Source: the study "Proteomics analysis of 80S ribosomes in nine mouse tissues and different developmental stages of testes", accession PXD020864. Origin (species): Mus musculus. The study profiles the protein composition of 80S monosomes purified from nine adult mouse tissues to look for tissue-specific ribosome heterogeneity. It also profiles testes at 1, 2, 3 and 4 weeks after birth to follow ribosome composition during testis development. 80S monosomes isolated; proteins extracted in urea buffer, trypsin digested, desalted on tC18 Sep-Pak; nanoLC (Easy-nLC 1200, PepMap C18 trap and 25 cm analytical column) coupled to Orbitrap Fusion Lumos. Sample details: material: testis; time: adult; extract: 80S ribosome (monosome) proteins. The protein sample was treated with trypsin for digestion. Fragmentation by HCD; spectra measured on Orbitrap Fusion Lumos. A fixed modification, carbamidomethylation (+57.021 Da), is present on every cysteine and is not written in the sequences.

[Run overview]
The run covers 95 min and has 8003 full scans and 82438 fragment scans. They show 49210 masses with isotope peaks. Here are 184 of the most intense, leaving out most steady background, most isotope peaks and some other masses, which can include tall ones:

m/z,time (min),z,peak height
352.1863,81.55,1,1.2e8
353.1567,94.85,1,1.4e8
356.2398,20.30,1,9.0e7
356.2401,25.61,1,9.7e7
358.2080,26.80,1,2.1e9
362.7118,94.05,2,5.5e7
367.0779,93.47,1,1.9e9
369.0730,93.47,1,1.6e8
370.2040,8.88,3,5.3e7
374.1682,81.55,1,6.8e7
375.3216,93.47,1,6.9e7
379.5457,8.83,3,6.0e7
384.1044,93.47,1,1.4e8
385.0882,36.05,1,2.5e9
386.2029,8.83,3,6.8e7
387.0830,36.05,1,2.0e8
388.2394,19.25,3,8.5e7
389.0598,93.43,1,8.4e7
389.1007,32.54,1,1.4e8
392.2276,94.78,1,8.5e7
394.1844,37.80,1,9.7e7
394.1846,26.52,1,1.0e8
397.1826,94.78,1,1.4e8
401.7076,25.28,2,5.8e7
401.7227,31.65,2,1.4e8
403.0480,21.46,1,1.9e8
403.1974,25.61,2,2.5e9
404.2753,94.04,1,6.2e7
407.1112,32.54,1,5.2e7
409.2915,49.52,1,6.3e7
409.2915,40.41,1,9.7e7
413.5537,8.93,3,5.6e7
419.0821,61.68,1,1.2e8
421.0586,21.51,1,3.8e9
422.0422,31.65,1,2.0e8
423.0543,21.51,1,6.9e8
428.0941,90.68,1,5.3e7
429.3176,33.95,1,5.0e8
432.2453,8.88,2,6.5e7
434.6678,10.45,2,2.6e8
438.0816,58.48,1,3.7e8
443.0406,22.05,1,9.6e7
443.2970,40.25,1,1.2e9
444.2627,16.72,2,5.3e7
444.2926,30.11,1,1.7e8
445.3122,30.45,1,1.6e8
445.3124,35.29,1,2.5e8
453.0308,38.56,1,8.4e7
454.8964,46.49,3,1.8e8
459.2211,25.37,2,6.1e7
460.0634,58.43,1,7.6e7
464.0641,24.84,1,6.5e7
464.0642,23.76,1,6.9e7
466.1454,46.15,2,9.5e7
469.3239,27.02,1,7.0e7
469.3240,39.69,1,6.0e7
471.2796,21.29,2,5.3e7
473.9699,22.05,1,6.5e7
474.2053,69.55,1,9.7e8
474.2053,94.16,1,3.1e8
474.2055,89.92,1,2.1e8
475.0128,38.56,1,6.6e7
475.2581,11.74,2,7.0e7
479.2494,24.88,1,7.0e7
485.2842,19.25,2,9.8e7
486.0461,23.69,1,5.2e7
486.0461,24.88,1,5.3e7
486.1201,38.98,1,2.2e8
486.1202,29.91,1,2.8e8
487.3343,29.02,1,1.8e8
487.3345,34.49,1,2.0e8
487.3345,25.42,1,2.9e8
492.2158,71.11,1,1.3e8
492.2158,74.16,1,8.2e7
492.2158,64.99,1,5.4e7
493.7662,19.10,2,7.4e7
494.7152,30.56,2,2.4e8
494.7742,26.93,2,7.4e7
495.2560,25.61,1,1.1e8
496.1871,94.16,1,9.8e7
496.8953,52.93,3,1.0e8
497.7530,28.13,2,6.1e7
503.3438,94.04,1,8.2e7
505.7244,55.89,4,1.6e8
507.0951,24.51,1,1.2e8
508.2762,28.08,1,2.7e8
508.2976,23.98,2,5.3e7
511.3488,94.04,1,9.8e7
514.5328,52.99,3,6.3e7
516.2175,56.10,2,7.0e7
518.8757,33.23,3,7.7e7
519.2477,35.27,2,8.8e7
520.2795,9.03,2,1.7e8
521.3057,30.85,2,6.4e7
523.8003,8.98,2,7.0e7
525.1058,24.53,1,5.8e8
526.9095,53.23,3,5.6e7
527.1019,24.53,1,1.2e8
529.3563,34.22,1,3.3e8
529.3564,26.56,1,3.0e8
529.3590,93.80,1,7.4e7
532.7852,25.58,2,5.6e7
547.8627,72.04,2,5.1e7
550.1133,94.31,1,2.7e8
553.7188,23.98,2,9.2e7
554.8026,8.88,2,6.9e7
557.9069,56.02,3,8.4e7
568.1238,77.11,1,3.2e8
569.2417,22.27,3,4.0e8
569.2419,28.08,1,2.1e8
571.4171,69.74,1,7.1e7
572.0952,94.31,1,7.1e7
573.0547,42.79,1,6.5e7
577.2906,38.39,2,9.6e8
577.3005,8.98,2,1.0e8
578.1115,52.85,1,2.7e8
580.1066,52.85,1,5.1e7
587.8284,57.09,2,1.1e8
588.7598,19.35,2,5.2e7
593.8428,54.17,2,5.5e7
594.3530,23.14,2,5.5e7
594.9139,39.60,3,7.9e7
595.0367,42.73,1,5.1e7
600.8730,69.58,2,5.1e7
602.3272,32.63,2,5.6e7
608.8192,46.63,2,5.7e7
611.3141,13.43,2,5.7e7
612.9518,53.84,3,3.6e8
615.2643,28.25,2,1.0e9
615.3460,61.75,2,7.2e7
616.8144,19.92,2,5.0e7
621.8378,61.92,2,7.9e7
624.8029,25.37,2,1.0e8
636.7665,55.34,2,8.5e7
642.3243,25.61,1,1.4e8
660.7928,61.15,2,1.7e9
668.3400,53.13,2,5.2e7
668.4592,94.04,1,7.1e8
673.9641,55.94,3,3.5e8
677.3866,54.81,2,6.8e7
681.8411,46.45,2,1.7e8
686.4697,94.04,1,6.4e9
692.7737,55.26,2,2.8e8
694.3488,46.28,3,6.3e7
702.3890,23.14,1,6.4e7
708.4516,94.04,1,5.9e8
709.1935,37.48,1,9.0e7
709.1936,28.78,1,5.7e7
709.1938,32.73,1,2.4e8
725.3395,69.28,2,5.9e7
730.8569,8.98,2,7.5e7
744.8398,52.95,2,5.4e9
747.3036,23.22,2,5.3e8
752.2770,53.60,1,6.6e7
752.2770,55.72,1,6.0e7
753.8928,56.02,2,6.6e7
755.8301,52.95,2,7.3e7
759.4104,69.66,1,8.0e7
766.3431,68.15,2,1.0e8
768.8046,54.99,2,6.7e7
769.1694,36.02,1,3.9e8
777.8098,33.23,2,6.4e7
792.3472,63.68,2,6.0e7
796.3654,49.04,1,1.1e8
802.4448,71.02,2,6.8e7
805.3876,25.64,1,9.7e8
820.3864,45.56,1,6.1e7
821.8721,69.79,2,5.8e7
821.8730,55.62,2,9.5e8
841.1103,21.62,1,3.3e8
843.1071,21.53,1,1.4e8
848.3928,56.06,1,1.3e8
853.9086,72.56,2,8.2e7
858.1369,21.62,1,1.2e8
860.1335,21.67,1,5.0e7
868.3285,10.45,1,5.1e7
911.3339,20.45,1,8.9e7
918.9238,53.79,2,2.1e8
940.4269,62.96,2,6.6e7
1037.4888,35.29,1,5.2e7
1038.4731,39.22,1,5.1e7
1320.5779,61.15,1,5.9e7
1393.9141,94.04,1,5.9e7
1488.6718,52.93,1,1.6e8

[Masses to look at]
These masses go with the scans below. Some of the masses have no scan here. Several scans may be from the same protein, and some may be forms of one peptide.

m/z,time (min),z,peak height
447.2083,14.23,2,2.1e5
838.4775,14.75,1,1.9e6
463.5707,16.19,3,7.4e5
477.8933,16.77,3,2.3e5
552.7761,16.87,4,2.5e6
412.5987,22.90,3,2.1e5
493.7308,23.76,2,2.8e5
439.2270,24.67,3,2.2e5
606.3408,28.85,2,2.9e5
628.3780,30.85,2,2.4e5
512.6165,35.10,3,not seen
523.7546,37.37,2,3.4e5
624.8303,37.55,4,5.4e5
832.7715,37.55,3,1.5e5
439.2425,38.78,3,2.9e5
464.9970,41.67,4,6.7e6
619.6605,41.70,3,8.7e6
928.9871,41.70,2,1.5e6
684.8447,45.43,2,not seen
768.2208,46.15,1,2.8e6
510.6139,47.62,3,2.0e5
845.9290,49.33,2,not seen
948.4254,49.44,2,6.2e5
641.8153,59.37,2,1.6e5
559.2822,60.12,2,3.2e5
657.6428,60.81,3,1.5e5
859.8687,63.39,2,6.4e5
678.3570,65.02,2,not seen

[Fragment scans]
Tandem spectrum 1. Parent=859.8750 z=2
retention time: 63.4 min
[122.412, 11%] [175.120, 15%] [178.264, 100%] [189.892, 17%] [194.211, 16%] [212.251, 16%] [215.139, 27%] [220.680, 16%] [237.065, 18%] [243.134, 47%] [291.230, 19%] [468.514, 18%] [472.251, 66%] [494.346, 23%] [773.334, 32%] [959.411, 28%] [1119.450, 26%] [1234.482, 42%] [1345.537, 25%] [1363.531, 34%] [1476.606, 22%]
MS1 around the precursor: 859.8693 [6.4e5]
Identified fragments: 175.120 (y1), 472.251 (y4), 773.334 (y7), 959.411 (y8), 1119.450 (y9), 1234.482 (y10), 1363.531 (y11), 1476.606 (y12), 243.134 (b2), 215.139 (a2)
Best match: ELLEDCWDADPEAR
Est. probability: 0.90
Competing matches: none in contention
From: Anti-Muellerian hormone type-2 receptor (Amhr2, Q8K592)

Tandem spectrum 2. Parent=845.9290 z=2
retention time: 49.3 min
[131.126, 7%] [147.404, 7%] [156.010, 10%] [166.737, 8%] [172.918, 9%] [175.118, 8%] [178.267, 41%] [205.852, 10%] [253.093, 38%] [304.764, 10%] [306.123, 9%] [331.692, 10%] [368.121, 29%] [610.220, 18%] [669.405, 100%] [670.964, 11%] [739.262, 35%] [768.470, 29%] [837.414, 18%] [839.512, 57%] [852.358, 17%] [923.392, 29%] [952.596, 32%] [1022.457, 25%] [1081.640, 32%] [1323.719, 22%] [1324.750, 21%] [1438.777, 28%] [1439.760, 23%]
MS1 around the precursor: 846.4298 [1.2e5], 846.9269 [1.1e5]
Identified fragments: 175.118 (y1), 669.405 (y6), 768.470 (y7), 839.512 (y8), 952.596 (y9), 1081.640 (y10), 1323.719 (y12), 1438.777 (y13), 253.093 (b2), 368.121 (b3), 610.220 (b5), 739.262 (b6), 852.358 (b7), 923.392 (b8), 1022.457 (b9), 837.414 (precursor-NH3²⁺)
Best match: DHDNQEIAVPVANLR
Est. probability: 0.99
Competing matches: none in contention
From: Nucleoplasmin-3 (Npm3, Q9CPP0)

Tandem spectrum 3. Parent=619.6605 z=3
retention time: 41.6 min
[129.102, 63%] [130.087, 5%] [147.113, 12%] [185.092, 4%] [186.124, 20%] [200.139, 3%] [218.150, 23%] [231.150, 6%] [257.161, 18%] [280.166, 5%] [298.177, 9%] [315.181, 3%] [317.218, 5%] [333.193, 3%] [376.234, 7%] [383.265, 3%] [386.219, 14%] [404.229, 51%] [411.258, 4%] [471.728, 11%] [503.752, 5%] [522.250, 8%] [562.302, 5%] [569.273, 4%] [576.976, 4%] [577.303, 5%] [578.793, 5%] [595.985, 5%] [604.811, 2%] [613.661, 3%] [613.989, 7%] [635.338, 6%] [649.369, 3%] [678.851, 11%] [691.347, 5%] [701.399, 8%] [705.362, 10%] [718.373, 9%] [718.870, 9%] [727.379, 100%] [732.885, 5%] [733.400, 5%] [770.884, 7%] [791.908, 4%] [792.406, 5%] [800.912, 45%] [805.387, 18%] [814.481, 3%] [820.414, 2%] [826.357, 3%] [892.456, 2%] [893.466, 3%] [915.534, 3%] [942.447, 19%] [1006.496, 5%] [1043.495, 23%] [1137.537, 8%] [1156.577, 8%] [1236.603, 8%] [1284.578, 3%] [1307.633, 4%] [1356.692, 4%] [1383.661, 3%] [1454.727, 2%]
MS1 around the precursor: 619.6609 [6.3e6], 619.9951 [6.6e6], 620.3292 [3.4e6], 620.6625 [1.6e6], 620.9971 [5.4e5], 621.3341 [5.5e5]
Identified fragments: 147.113 (y1), 218.150 (y2), 317.218 (y3), 562.302 (y5), 691.347 (y6), 805.387 (y7), 942.447 (y8), 471.728 (y8²⁺), 1043.495 (y9), 522.250 (y9²⁺), 1156.577 (y10), 578.793 (y10²⁺), 635.338 (y11²⁺), 1356.692 (y12), 678.851 (y12²⁺), 727.379 (y13²⁺), 800.912 (y14²⁺), 576.976 (y15³⁺), 893.466 (y16²⁺), 595.985 (y16³⁺), 257.161 (b3), 404.229 (b4), 701.399 (b7), 814.481 (b8), 915.534 (b9), 705.362 (b13²⁺), 770.884 (b14²⁺), 820.414 (b15²⁺), 129.102 (y1-H2O), 130.087 (y1-NH3), 200.139 (y2-H2O), 718.373 (y13-H2O²⁺), 718.870 (y13-NH3²⁺), 791.908 (y14-H2O²⁺), 792.406 (y14-NH3²⁺), 386.219 (b4-H2O), 376.234 (a4), 613.661 (precursor-H2O³⁺), 613.989 (precursor-NH3³⁺), 185.092 (PS internal), 186.124 (GK internal), 280.166 (PSL-H2O internal), 298.177 (PSL internal), 333.193 (GKF internal), 411.258 (PSLL internal), 649.369 (PSLLTH internal)
Best match: AGKFPSLLTHNENMVAK
Est. probability: 0.99
Competing matches: none in contention
From: Large ribosomal subunit protein uL1 (Rpl10a, P53026)

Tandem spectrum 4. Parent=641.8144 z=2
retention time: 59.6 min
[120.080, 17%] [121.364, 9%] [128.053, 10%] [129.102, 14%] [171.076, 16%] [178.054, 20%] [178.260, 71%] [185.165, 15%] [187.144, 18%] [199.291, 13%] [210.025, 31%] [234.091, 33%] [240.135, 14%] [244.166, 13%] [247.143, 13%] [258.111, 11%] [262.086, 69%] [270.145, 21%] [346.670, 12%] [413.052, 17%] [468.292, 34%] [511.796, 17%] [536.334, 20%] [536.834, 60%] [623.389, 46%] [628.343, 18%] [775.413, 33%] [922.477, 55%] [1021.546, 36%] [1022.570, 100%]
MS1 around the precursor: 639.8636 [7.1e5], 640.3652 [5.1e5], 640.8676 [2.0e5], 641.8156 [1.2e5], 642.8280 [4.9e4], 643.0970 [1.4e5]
Identified fragments: 628.343 (y6), 775.413 (y7), 922.477 (y8), 1021.546 (y9), 262.086 (b2), 234.091 (a2), 120.080 (Imm-F)
Best match: TCVFFEAPGVR
Est. probability: 0.90
Competing matches: none in contention
From: Anti-Muellerian hormone type-2 receptor (Amhr2, Q8K592)

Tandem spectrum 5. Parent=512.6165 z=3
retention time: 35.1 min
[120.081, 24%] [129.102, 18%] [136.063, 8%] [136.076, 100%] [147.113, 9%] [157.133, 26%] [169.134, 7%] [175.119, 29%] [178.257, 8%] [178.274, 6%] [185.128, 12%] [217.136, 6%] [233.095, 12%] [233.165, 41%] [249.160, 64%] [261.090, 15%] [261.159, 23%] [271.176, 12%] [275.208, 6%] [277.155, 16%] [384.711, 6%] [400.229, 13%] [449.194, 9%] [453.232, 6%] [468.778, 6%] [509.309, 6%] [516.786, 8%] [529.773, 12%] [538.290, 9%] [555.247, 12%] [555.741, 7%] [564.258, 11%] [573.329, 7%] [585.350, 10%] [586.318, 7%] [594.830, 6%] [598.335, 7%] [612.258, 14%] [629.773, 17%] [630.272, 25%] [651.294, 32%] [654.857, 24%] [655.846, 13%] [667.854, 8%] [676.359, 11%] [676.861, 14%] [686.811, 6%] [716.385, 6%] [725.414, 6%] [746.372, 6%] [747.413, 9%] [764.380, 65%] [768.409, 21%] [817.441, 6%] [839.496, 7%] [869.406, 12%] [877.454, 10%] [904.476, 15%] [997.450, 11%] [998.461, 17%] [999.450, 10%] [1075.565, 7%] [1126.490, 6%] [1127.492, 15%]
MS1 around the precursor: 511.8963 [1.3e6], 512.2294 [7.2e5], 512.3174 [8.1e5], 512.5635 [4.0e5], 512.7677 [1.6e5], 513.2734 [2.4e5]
Identified fragments: 175.119 (y1), 400.229 (y3), 585.350 (y5), 716.385 (y6), 817.441 (y7), 904.476 (y8), 1075.565 (y9), 538.290 (y9²⁺), 594.830 (y10²⁺), 676.359 (y11²⁺), 185.128 (b2), 529.773 (y9-NH3²⁺), 586.318 (y10-NH3²⁺), 667.854 (y11-NH3²⁺), 157.133 (a2), 136.076 (Imm-Y), 676.861 (y11²⁺ 13C)
Best match: ALYIK[+43.0058]STMGKPQR
Est. probability: 0.90
Competing matches: none in contention
From: Large ribosomal subunit protein uL1 (Rpl10a, P53026)

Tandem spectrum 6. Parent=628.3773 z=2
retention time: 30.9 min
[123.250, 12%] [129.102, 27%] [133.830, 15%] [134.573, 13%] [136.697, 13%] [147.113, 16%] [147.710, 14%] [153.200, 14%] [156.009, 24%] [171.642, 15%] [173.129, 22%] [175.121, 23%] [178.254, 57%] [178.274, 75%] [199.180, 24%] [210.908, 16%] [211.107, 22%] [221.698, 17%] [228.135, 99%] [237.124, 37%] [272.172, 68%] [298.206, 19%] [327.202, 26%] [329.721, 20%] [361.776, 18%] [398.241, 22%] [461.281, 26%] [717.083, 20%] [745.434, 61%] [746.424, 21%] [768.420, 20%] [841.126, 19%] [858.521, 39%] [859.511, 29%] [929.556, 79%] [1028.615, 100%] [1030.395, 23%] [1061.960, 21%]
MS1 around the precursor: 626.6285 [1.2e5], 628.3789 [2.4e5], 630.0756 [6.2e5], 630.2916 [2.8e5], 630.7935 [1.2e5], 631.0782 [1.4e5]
Identified fragments: 175.121 (y1), 461.281 (y4), 745.434 (y7), 858.521 (y8), 929.556 (y9), 1028.615 (y10), 228.135 (b2), 327.202 (b3), 398.241 (b4), 211.107 (b2-NH3)
Best match: VQVALGNIASKR
Est. probability: 0.99
Competing matches: none in contention
From: Dynactin subunit 3 (Dctn3, Q9Z0Y1)

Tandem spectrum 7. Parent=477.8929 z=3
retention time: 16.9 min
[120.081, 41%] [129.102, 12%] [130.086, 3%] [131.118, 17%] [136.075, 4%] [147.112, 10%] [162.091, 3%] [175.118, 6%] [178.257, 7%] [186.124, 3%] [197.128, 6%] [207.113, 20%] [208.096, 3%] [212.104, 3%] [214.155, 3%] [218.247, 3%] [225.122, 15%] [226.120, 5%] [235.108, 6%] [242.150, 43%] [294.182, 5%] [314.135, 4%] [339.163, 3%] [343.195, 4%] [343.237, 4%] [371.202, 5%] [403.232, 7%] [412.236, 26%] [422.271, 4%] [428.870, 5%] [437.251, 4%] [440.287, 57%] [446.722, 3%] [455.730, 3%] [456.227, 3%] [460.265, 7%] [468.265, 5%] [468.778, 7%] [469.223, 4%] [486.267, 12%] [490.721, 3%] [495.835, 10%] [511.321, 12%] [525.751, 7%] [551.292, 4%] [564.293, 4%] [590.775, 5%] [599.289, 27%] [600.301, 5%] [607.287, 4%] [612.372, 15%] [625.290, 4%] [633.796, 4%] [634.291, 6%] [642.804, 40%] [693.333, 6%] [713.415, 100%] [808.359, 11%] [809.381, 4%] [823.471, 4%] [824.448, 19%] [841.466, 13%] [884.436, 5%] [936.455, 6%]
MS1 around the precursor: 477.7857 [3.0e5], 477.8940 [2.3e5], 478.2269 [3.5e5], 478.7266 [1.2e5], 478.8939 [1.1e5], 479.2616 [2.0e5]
Identified fragments: 147.112 (y1), 564.293 (y4), 693.333 (y5), 808.359 (y6), 936.455 (y7), 525.751 (y8²⁺), 599.289 (y9²⁺), 642.804 (y10²⁺), 428.870 (y10³⁺), 235.108 (b2), 129.102 (y1-H2O), 130.086 (y1-NH3), 590.775 (y9-NH3²⁺), 633.796 (y10-H2O²⁺), 607.287 (b5-NH3), 207.113 (a2), 120.081 (Imm-F)
Best match: FSFNKDETCRK
Est. probability: 0.99
Competing matches: none in contention
From: Transmembrane 9 superfamily member (Tm9sf5, A2AFI6)
Probable co-eluting peptide: IQTTAPPVK [z=2] - 242.150 (b2), 343.195 (b3), 440.287 (y4), 511.321 (y5), 612.372 (y6), 713.415 (y7)

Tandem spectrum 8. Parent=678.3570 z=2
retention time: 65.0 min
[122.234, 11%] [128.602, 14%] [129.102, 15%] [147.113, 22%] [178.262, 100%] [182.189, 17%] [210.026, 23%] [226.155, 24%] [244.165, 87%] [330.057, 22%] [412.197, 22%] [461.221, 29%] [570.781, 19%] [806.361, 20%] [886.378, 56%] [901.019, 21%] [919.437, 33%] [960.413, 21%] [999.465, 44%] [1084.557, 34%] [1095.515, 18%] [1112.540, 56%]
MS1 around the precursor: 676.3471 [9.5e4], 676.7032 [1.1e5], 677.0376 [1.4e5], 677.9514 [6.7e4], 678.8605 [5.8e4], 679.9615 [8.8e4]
Identified fragments: none
Best match: no peptide assigned

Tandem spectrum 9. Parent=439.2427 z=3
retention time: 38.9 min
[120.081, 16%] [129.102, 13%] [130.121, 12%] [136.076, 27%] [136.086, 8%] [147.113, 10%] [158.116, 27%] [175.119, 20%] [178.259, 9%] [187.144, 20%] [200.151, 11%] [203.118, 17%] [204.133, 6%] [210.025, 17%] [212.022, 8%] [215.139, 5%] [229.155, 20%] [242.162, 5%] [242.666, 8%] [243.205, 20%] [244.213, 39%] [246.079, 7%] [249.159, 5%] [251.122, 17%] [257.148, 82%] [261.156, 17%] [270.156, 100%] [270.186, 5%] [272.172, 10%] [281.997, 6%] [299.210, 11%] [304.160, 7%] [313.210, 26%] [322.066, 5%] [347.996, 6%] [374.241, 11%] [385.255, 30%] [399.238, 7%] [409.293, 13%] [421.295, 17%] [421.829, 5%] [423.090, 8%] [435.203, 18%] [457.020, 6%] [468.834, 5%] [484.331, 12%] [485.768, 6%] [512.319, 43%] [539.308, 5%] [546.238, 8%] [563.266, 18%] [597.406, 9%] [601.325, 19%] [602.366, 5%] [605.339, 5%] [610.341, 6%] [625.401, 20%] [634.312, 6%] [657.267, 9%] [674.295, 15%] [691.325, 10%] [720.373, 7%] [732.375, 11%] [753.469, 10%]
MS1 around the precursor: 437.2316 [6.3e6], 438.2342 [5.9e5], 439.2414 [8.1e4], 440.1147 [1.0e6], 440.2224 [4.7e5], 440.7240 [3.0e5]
Identified fragments: 175.119 (y1), 304.160 (y2), 435.203 (y3), 563.266 (y4), 691.325 (y5), 399.238 (b3), 512.319 (b4), 625.401 (b5), 313.210 (b5²⁺), 753.469 (b6), 546.238 (y4-NH3), 674.295 (y5-NH3)
Best match: IRELLQQMER
Est. probability: 0.99
Competing matches: none in contention
From: Glutathione S-transferase LANCL1 (Lancl1, O89112)

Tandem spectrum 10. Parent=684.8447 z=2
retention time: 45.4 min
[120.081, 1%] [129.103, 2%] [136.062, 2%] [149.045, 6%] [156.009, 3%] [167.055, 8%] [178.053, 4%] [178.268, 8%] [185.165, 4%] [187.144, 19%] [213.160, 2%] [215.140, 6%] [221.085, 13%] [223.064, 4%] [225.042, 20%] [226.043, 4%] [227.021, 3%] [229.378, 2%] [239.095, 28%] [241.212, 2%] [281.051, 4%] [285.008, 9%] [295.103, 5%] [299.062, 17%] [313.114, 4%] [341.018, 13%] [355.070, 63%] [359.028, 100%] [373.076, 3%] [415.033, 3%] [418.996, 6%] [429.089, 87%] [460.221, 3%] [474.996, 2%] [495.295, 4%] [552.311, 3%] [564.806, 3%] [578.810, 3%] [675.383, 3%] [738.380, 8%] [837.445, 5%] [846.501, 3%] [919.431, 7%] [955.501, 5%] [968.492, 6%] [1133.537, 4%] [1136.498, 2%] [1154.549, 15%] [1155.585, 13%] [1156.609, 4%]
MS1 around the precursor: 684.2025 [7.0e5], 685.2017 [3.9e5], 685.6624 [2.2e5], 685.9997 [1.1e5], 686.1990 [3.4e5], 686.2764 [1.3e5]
Identified fragments: 495.295 (y5), 552.311 (y6), 738.380 (y8), 837.445 (y9), 968.492 (y10), 1154.549 (y12), 215.140 (b2), 129.103 (y1-H2O), 187.144 (a2)
Best match: TLGEMVDAGPGPPK
Est. probability: 0.90
Competing matches: none in contention
From: Anti-Muellerian hormone type-2 receptor (Amhr2, Q8K592)

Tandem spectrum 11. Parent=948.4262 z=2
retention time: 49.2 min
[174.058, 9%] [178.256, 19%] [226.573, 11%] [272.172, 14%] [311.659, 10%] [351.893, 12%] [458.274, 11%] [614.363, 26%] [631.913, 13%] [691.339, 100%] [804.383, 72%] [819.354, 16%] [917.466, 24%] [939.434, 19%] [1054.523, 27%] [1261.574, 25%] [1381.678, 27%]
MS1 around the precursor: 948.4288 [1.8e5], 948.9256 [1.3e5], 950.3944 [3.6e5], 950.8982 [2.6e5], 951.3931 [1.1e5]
Identified fragments: 272.172 (y2), 458.274 (y4), 614.363 (y6), 917.466 (y9), 1054.523 (y10), 1381.678 (y13), 691.339 (y13²⁺), 804.383 (y15²⁺), 174.058 (b1), 939.434 (precursor-H2O²⁺)
Best match: [+42.0106]-MDPEPTEHSTDGVSVPR
Est. probability: 0.99
Competing matches: none in contention
From: Isoform 2 of Amino acid transporter heavy chain SLC3A2 (Slc3a2, P10852-2)

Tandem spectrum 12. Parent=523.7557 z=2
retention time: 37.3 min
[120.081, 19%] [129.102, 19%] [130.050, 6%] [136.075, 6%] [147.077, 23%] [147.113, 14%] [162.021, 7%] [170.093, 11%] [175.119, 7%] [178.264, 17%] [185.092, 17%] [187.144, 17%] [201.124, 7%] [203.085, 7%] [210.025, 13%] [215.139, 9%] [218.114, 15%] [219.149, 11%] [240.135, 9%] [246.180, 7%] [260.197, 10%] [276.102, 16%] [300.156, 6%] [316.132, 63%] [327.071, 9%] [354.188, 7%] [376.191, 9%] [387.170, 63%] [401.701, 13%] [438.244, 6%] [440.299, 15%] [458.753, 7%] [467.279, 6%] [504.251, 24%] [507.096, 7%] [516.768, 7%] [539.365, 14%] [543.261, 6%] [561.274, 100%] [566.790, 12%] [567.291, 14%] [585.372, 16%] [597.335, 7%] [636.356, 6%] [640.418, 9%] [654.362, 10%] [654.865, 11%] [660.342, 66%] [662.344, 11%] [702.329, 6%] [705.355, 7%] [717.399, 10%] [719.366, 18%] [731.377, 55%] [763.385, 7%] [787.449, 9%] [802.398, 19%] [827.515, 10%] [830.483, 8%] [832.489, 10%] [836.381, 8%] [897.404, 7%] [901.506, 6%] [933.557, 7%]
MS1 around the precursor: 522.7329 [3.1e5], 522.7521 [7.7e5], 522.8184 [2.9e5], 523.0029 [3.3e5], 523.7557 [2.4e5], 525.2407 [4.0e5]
Identified fragments: 175.119 (y1), 376.191 (y4), 504.251 (y6), 561.274 (y7), 660.342 (y8), 731.377 (y9), 185.092 (b2), 316.132 (b3), 387.170 (b4), 543.261 (b6), 203.085 (AM internal)
Best match: [+42.0106]-AAMAVGGAGGSR
Est. probability: 0.99
Competing matches: none in contention
From: Protein arginine N-methyltransferase 5 (Prmt5, Q8CIG8)

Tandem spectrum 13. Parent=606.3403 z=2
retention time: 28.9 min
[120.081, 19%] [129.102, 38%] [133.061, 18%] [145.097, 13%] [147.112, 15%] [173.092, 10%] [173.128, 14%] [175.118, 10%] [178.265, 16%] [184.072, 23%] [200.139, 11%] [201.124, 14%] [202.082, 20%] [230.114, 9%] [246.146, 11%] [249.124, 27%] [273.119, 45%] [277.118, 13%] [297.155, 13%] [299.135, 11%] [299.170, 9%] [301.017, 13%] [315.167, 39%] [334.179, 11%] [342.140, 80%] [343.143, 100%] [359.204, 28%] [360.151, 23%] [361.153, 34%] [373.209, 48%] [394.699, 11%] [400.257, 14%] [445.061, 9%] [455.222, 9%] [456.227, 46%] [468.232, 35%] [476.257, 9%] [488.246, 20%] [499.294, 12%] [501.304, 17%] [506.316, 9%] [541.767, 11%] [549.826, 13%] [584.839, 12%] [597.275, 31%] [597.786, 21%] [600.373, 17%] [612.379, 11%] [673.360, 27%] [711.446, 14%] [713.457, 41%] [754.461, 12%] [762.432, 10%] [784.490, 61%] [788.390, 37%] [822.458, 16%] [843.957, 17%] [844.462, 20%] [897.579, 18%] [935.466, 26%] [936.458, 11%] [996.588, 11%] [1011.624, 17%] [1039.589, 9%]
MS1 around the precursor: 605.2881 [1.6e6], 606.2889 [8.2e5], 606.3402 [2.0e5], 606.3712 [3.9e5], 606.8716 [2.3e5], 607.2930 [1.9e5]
Identified fragments: none
Best match: unknown

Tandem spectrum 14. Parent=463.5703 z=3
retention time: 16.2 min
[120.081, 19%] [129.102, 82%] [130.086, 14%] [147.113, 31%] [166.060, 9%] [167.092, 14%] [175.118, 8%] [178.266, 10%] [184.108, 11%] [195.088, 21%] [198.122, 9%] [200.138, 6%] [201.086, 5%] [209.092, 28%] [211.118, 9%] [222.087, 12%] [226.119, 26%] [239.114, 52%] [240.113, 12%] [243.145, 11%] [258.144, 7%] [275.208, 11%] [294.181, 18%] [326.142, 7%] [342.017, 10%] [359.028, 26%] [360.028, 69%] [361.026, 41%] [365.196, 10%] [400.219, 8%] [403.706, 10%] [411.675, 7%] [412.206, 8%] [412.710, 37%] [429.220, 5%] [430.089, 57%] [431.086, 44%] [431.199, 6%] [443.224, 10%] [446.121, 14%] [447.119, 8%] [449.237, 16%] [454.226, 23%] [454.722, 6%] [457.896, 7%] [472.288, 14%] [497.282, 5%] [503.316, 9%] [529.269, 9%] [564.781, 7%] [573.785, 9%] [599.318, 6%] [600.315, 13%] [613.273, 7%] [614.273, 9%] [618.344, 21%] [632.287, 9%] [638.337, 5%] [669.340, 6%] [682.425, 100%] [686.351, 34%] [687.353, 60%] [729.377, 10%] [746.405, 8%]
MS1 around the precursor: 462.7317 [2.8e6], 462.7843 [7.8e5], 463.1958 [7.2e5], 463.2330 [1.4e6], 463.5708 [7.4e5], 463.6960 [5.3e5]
Identified fragments: 147.113 (y1), 275.208 (y2), 503.316 (y4), 618.344 (y5), 746.405 (y6), 573.785 (y10²⁺), 243.145 (b2), 443.224 (b4), 129.102 (y1-H2O), 130.086 (y1-NH3), 729.377 (y6-NH3), 365.196 (y6-NH3²⁺), 429.220 (y7-H2O²⁺), 564.781 (y10-H2O²⁺), 226.119 (b2-NH3), 457.896 (precursor-NH3³⁺)
Best match: AK[+43.0058]EAAEQDVEKK
Est. probability: 0.55
Competing matches: [+43.0058]-AKEAAEQDVEKK (0.30)
The doubt is over which residue is modified.
From: Large ribosomal subunit protein eL13 (Rpl13, P47963)

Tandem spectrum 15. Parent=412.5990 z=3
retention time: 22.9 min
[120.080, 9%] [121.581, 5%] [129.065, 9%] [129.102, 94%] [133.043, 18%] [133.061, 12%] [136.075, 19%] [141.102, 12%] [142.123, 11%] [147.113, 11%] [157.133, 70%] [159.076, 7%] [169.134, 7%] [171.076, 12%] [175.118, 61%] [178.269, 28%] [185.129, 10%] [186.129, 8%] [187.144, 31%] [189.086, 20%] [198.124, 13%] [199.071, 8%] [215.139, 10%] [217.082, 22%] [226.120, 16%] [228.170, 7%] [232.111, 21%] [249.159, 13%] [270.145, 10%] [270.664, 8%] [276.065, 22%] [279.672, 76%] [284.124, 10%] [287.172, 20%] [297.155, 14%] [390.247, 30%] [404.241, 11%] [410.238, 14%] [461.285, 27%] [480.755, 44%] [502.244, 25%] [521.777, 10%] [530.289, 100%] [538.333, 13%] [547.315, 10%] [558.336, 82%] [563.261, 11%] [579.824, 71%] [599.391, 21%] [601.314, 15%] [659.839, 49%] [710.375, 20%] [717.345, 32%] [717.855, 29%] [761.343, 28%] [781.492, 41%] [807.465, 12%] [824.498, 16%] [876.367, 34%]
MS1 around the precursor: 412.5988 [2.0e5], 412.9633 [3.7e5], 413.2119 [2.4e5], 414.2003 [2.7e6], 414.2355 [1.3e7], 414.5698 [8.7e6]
Identified fragments: none
Best match: no confident match

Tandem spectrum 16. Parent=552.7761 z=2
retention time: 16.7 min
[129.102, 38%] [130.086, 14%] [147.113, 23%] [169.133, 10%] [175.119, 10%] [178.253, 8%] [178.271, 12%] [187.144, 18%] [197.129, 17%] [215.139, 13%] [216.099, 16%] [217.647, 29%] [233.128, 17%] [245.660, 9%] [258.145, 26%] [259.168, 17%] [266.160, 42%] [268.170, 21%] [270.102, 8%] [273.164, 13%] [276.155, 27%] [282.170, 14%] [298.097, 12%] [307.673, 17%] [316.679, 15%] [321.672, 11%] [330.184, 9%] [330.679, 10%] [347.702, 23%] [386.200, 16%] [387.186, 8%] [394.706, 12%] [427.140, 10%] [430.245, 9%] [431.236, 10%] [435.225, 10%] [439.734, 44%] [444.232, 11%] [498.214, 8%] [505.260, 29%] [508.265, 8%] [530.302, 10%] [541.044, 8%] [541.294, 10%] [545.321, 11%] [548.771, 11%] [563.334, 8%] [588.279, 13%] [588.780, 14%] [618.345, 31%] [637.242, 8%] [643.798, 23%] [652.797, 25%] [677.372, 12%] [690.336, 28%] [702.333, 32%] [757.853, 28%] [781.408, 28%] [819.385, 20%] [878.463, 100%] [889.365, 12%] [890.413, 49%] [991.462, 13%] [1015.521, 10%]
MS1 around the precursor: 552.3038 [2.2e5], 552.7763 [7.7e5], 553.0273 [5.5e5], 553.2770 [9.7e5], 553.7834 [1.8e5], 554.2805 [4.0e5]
Identified fragments: 175.119 (y1), 431.236 (y3), 530.302 (y4), 690.336 (y5), 819.385 (y6), 890.413 (y7), 991.462 (y8), 215.139 (b2), 197.129 (b2-H2O), 187.144 (a2)
Best match: LTAECVQQR
Est. probability: 0.99
Competing matches: none in contention
From: Anti-Muellerian hormone type-2 receptor (Amhr2, Q8K592)
Probable co-eluting peptide: HKPVTNQVECHPYLTQEK [z=4] - 147.113 (y1), 266.160 (b2), 276.155 (y2), 505.260 (y4), 563.334 (b5), 618.345 (y5), 677.372 (b6), 781.408 (y6), 878.463 (y7), 1015.521 (y8)

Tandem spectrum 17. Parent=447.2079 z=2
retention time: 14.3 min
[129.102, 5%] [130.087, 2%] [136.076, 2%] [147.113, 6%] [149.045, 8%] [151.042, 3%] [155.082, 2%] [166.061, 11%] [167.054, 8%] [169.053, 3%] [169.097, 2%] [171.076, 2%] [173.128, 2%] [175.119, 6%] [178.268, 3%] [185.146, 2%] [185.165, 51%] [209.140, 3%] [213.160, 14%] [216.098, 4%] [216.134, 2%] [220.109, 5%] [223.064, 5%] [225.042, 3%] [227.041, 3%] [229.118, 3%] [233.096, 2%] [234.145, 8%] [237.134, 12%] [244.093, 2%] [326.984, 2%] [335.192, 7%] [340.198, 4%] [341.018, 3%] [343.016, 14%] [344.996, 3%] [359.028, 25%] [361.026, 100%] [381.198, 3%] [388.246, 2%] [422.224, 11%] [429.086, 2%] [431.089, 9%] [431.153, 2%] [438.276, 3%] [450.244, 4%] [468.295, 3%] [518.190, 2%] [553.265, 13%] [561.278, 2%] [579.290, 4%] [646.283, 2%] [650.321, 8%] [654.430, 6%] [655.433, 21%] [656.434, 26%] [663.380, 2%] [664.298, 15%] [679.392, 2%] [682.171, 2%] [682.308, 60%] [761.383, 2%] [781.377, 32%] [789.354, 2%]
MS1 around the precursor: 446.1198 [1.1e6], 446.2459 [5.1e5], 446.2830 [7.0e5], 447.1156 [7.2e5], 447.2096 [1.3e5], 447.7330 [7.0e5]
Identified fragments: 175.119 (y1), 450.244 (y3), 579.290 (y4), 650.321 (y5), 244.093 (b2), 561.278 (y4-H2O), 216.098 (a2)
Best match: NEAEFQR
Est. probability: 0.90
Competing matches: none in contention
From: Barrier-to-autointegration factor-like protein (Banf2, Q8BVR0)
Probable co-eluting peptide: IVEMSTSK [z=2] - 147.113 (y1), 213.160 (b2), 234.145 (y2), 335.192 (y3), 422.224 (y4), 553.265 (y5), 682.308 (y6), 781.377 (y7)

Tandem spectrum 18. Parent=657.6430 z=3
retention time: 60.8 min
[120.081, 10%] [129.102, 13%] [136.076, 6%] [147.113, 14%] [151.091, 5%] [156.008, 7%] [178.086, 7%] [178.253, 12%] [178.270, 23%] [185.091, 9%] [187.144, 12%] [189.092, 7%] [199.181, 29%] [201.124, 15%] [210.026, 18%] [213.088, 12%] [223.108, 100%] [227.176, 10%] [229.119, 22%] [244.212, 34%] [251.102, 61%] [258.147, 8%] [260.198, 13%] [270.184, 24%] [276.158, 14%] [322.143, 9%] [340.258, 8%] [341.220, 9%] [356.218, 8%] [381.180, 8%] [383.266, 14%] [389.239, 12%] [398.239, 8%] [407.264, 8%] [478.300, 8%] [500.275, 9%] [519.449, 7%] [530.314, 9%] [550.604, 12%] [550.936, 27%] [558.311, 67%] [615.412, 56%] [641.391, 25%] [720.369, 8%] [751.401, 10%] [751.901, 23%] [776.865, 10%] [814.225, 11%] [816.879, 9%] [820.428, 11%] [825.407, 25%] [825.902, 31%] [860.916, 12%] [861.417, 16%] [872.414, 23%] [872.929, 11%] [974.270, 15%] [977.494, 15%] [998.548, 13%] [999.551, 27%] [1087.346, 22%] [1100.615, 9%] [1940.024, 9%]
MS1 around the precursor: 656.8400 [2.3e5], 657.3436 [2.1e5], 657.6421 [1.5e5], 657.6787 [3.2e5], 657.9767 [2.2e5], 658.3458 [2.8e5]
Identified fragments: 147.113 (y1), 260.198 (y2), 407.264 (y3), 478.300 (y4), 776.865 (y13²⁺), 825.407 (y14²⁺), 550.604 (y14³⁺), 860.916 (y15²⁺), 251.102 (b2), 322.143 (b3), 129.102 (y1-H2O), 816.879 (y14-NH3²⁺), 223.108 (a2), 120.081 (Imm-F), 136.076 (Imm-Y), 825.902 (y14²⁺ 13C), 861.417 (y15²⁺ 13C)
Best match: SYAPDNEDDMNKLAFLK
Est. probability: 0.90
Competing matches: none in contention
From: Transmembrane 9 superfamily member (Tm9sf5, A2AFI6)

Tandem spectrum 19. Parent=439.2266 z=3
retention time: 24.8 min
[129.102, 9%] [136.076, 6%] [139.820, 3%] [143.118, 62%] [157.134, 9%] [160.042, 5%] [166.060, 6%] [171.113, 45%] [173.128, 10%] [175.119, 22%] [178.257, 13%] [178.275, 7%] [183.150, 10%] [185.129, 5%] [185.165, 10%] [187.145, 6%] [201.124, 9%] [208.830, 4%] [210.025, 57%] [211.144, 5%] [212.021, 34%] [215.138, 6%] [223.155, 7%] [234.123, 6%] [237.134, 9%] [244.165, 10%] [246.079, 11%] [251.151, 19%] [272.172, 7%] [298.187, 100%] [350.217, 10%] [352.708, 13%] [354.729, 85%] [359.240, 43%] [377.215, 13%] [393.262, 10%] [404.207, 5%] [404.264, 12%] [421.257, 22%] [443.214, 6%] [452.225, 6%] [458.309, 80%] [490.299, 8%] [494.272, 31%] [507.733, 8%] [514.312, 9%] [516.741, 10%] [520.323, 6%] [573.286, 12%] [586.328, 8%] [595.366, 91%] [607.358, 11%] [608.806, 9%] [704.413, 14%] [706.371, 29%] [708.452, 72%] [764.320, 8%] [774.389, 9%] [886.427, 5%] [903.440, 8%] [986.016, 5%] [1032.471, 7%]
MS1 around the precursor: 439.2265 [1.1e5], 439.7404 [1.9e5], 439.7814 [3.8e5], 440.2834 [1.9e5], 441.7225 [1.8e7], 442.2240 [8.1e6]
Identified fragments: 175.119 (y1), 272.172 (y2), 514.312 (y4), 774.389 (y6), 903.440 (y7), 452.225 (y7²⁺), 1032.471 (y8), 516.741 (y8²⁺), 573.286 (y9²⁺), 608.806 (y10²⁺), 171.113 (b2), 443.214 (y7-H2O²⁺), 507.733 (y8-H2O²⁺), 143.118 (a2)
Best match: VALEEMENKPR
Est. probability: 0.99
Competing matches: none in contention
From: E3 ubiquitin-protein ligase UBR4 (Ubr4, A2AN08)
Probable co-eluting peptide: AVLHVALR [z=2] - 359.240 (y3), 421.257 (b4), 458.309 (y4), 520.323 (b5), 595.366 (y5), 708.452 (y6)

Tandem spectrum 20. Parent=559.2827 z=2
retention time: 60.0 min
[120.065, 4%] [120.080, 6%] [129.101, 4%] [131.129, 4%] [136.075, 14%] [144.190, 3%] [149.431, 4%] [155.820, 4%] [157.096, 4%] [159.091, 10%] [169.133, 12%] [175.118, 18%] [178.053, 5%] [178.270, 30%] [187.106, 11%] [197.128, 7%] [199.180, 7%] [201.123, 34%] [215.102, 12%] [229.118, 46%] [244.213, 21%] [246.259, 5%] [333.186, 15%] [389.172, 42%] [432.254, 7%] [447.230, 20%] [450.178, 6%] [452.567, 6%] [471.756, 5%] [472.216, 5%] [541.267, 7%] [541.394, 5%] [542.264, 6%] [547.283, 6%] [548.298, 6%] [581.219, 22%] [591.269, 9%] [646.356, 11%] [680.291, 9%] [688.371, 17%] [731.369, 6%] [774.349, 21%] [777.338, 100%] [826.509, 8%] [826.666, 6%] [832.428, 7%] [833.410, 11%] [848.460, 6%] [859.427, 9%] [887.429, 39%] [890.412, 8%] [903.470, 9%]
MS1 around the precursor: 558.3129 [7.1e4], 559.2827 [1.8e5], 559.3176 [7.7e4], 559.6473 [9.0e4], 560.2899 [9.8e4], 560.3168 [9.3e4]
Identified fragments: 175.118 (y1), 432.254 (y4), 547.283 (y5), 646.356 (y6), 832.428 (y7), 903.470 (y8), 215.102 (b2), 472.216 (b4), 187.106 (a2), 159.091 (Imm-W)
Best match: DVAWVDGISR
Est. probability: 0.90
Competing matches: none in contention
From: Barrier-to-autointegration factor-like protein (Banf2, Q8BVR0)

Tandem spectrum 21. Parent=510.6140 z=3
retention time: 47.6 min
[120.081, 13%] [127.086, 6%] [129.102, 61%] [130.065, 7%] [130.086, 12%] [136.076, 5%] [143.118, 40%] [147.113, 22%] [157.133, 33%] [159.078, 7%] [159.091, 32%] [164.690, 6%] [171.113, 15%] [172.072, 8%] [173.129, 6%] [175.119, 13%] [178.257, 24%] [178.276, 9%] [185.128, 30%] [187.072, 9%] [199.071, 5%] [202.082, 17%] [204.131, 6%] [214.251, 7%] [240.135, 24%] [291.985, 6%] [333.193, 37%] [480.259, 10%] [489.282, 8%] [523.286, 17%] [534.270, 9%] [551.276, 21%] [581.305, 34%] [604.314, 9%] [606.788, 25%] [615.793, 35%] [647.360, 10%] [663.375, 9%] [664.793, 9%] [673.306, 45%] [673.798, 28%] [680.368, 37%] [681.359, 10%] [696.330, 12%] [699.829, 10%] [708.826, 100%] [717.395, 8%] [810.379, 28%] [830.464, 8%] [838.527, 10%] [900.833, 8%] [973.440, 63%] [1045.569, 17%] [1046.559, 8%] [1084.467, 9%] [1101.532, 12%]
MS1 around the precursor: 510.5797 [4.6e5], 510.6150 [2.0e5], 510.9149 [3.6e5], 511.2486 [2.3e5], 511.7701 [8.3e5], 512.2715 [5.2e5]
Identified fragments: 175.119 (y1), 489.282 (y4), 604.314 (y5), 717.395 (y6), 830.464 (y7), 1045.569 (y9), 523.286 (y9²⁺), 680.368 (y12²⁺), 171.113 (b2), 240.135 (b3-H2O), 581.305 (b6-H2O), 143.118 (a2)
Best match: AVSNINTLLDKADR
Est. probability: 0.99
Competing matches: none in contention
From: E3 ubiquitin-protein ligase UBR4 (Ubr4, A2AN08)

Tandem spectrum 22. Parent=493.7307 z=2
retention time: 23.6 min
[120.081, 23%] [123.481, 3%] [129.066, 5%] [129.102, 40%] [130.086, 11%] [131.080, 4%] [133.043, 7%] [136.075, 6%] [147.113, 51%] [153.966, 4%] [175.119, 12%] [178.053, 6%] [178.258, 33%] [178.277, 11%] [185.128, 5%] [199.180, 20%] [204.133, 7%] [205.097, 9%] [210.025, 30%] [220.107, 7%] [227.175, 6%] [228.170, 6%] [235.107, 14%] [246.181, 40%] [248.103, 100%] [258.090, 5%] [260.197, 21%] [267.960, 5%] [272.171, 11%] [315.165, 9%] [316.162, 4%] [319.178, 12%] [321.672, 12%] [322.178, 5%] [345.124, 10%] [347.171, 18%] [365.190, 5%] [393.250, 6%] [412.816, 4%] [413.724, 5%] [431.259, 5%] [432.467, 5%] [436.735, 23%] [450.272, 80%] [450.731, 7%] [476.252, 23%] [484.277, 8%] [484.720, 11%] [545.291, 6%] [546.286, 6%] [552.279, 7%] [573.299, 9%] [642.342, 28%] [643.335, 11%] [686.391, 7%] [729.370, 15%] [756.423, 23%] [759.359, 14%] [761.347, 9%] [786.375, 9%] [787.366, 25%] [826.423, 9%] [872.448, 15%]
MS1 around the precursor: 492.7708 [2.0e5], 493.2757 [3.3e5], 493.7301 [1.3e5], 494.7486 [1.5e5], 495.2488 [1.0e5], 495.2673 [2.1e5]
Identified fragments: 175.119 (y1), 272.171 (y2), 545.291 (y4), 642.342 (y5), 321.672 (y5²⁺), 729.370 (y6), 365.190 (y6²⁺), 826.423 (y7), 258.090 (b2), 345.124 (b3), 133.043 (a1), 484.720 (precursor-H2O²⁺)
Best match: CPSPCLPR
Est. probability: 0.90
Competing matches: none in contention
From: Late cornified envelope-like proline-rich protein 1 (Lelp1, Q9DAE3)

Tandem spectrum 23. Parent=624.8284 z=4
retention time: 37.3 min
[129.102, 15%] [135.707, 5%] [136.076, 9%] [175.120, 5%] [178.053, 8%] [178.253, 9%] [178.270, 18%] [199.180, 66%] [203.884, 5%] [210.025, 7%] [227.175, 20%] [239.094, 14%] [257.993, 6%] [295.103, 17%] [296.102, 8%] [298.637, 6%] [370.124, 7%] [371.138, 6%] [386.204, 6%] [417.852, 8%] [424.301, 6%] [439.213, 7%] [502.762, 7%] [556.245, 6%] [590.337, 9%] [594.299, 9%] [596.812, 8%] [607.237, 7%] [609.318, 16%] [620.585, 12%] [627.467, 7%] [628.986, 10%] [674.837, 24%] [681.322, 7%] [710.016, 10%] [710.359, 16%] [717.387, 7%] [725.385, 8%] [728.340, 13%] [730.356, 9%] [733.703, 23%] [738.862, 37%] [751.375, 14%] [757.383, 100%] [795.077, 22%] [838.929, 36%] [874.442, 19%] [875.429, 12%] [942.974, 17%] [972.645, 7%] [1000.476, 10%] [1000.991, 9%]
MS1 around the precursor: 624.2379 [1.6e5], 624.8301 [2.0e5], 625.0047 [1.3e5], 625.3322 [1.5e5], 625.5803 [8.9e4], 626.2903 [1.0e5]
Identified fragments: 175.120 (y1), 590.337 (y5), 502.762 (y9²⁺), 609.318 (y11²⁺), 674.837 (y12²⁺), 738.862 (y13²⁺), 838.929 (y15²⁺), 874.442 (y16²⁺), 942.974 (y17²⁺), 628.986 (y17³⁺), 1000.476 (y18²⁺), 710.016 (y19³⁺), 733.703 (y20³⁺), 757.383 (y21³⁺), 795.077 (y22³⁺), 227.175 (b2), 730.356 (y13-NH3²⁺), 199.180 (a2), 620.585 (precursor-NH3⁴⁺), 386.204 (AAKD internal)
Best match: IIAAKDHASIQMNVAEVDRTTGR
Est. probability: 0.99
Competing matches: none in contention
From: Small ribosomal subunit protein eS21 (Rps21, Q9CQR2)

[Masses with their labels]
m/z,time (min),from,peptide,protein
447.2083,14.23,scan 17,NEAEFQR,Banf2
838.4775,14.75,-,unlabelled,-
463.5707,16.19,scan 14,AK[+43.0058]EAAEQDVEKK (site uncertain),Rpl13
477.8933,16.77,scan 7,FSFNKDETCRK,Tm9sf5
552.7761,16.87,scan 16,LTAECVQQR,Amhr2
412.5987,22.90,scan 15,unlabelled,-
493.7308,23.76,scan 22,CPSPCLPR,Lelp1
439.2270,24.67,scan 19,VALEEMENKPR,Ubr4
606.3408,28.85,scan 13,unlabelled,-
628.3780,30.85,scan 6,VQVALGNIASKR,Dctn3
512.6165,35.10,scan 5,ALYIK[+43.0058]STMGKPQR,Rpl10a
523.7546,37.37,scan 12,[+42.0106]-AAMAVGGAGGSR,Prmt5
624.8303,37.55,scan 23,IIAAKDHASIQMNVAEVDRTTGR,Rps21
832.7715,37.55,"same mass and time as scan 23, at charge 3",IIAAKDHASIQMNVAEVDRTTGR,Rps21
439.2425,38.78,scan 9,IRELLQQMER,Lancl1
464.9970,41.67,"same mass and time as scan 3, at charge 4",AGKFPSLLTHNENMVAK,Rpl10a
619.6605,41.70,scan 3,AGKFPSLLTHNENMVAK,Rpl10a
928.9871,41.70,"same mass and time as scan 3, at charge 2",AGKFPSLLTHNENMVAK,Rpl10a
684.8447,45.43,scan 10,TLGEMVDAGPGPPK,Amhr2
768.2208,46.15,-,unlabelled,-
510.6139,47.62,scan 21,AVSNINTLLDKADR,Ubr4
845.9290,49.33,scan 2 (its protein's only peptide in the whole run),DHDNQEIAVPVANLR,Npm3 (rests on one peptide)
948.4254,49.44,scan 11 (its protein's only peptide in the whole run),[+42.0106]-MDPEPTEHSTDGVSVPR,Slc3a2 (rests on one peptide)
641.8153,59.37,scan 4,TCVFFEAPGVR,Amhr2
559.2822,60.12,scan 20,DVAWVDGISR,Banf2
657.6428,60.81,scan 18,SYAPDNEDDMNKLAFLK,Tm9sf5
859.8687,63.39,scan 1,ELLEDCWDADPEAR,Amhr2
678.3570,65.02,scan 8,unlabelled,-

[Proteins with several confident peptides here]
- Scans 1, 4, 10 and 16: 4 peptides of Anti-Muellerian hormone type-2 receptor (Amhr2, Q8K592). These scans cover residues 23-33, 38-51 and 478-500 of its 568 residues.
- Scans 3 and 5: 2 peptides of Large ribosomal subunit protein uL1 (Rpl10a, P53026). These scans cover residues 131-147 and 203-215 of its 217 residues.
- Scans 7 and 18: 2 peptides of Transmembrane 9 superfamily member (Tm9sf5, A2AFI6). These scans cover residues 120-130 and 135-151 of its 671 residues.
- Scans 17 and 20: 2 peptides of Barrier-to-autointegration factor-like protein (Banf2, Q8BVR0). These scans cover residues 20-29 and 56-62 of its 90 residues.
- Scans 19 and 21: 2 peptides of E3 ubiquitin-protein ligase UBR4 (Ubr4, A2AN08). These scans cover residues 3732-3745 and 4859-4869 of its 5180 residues.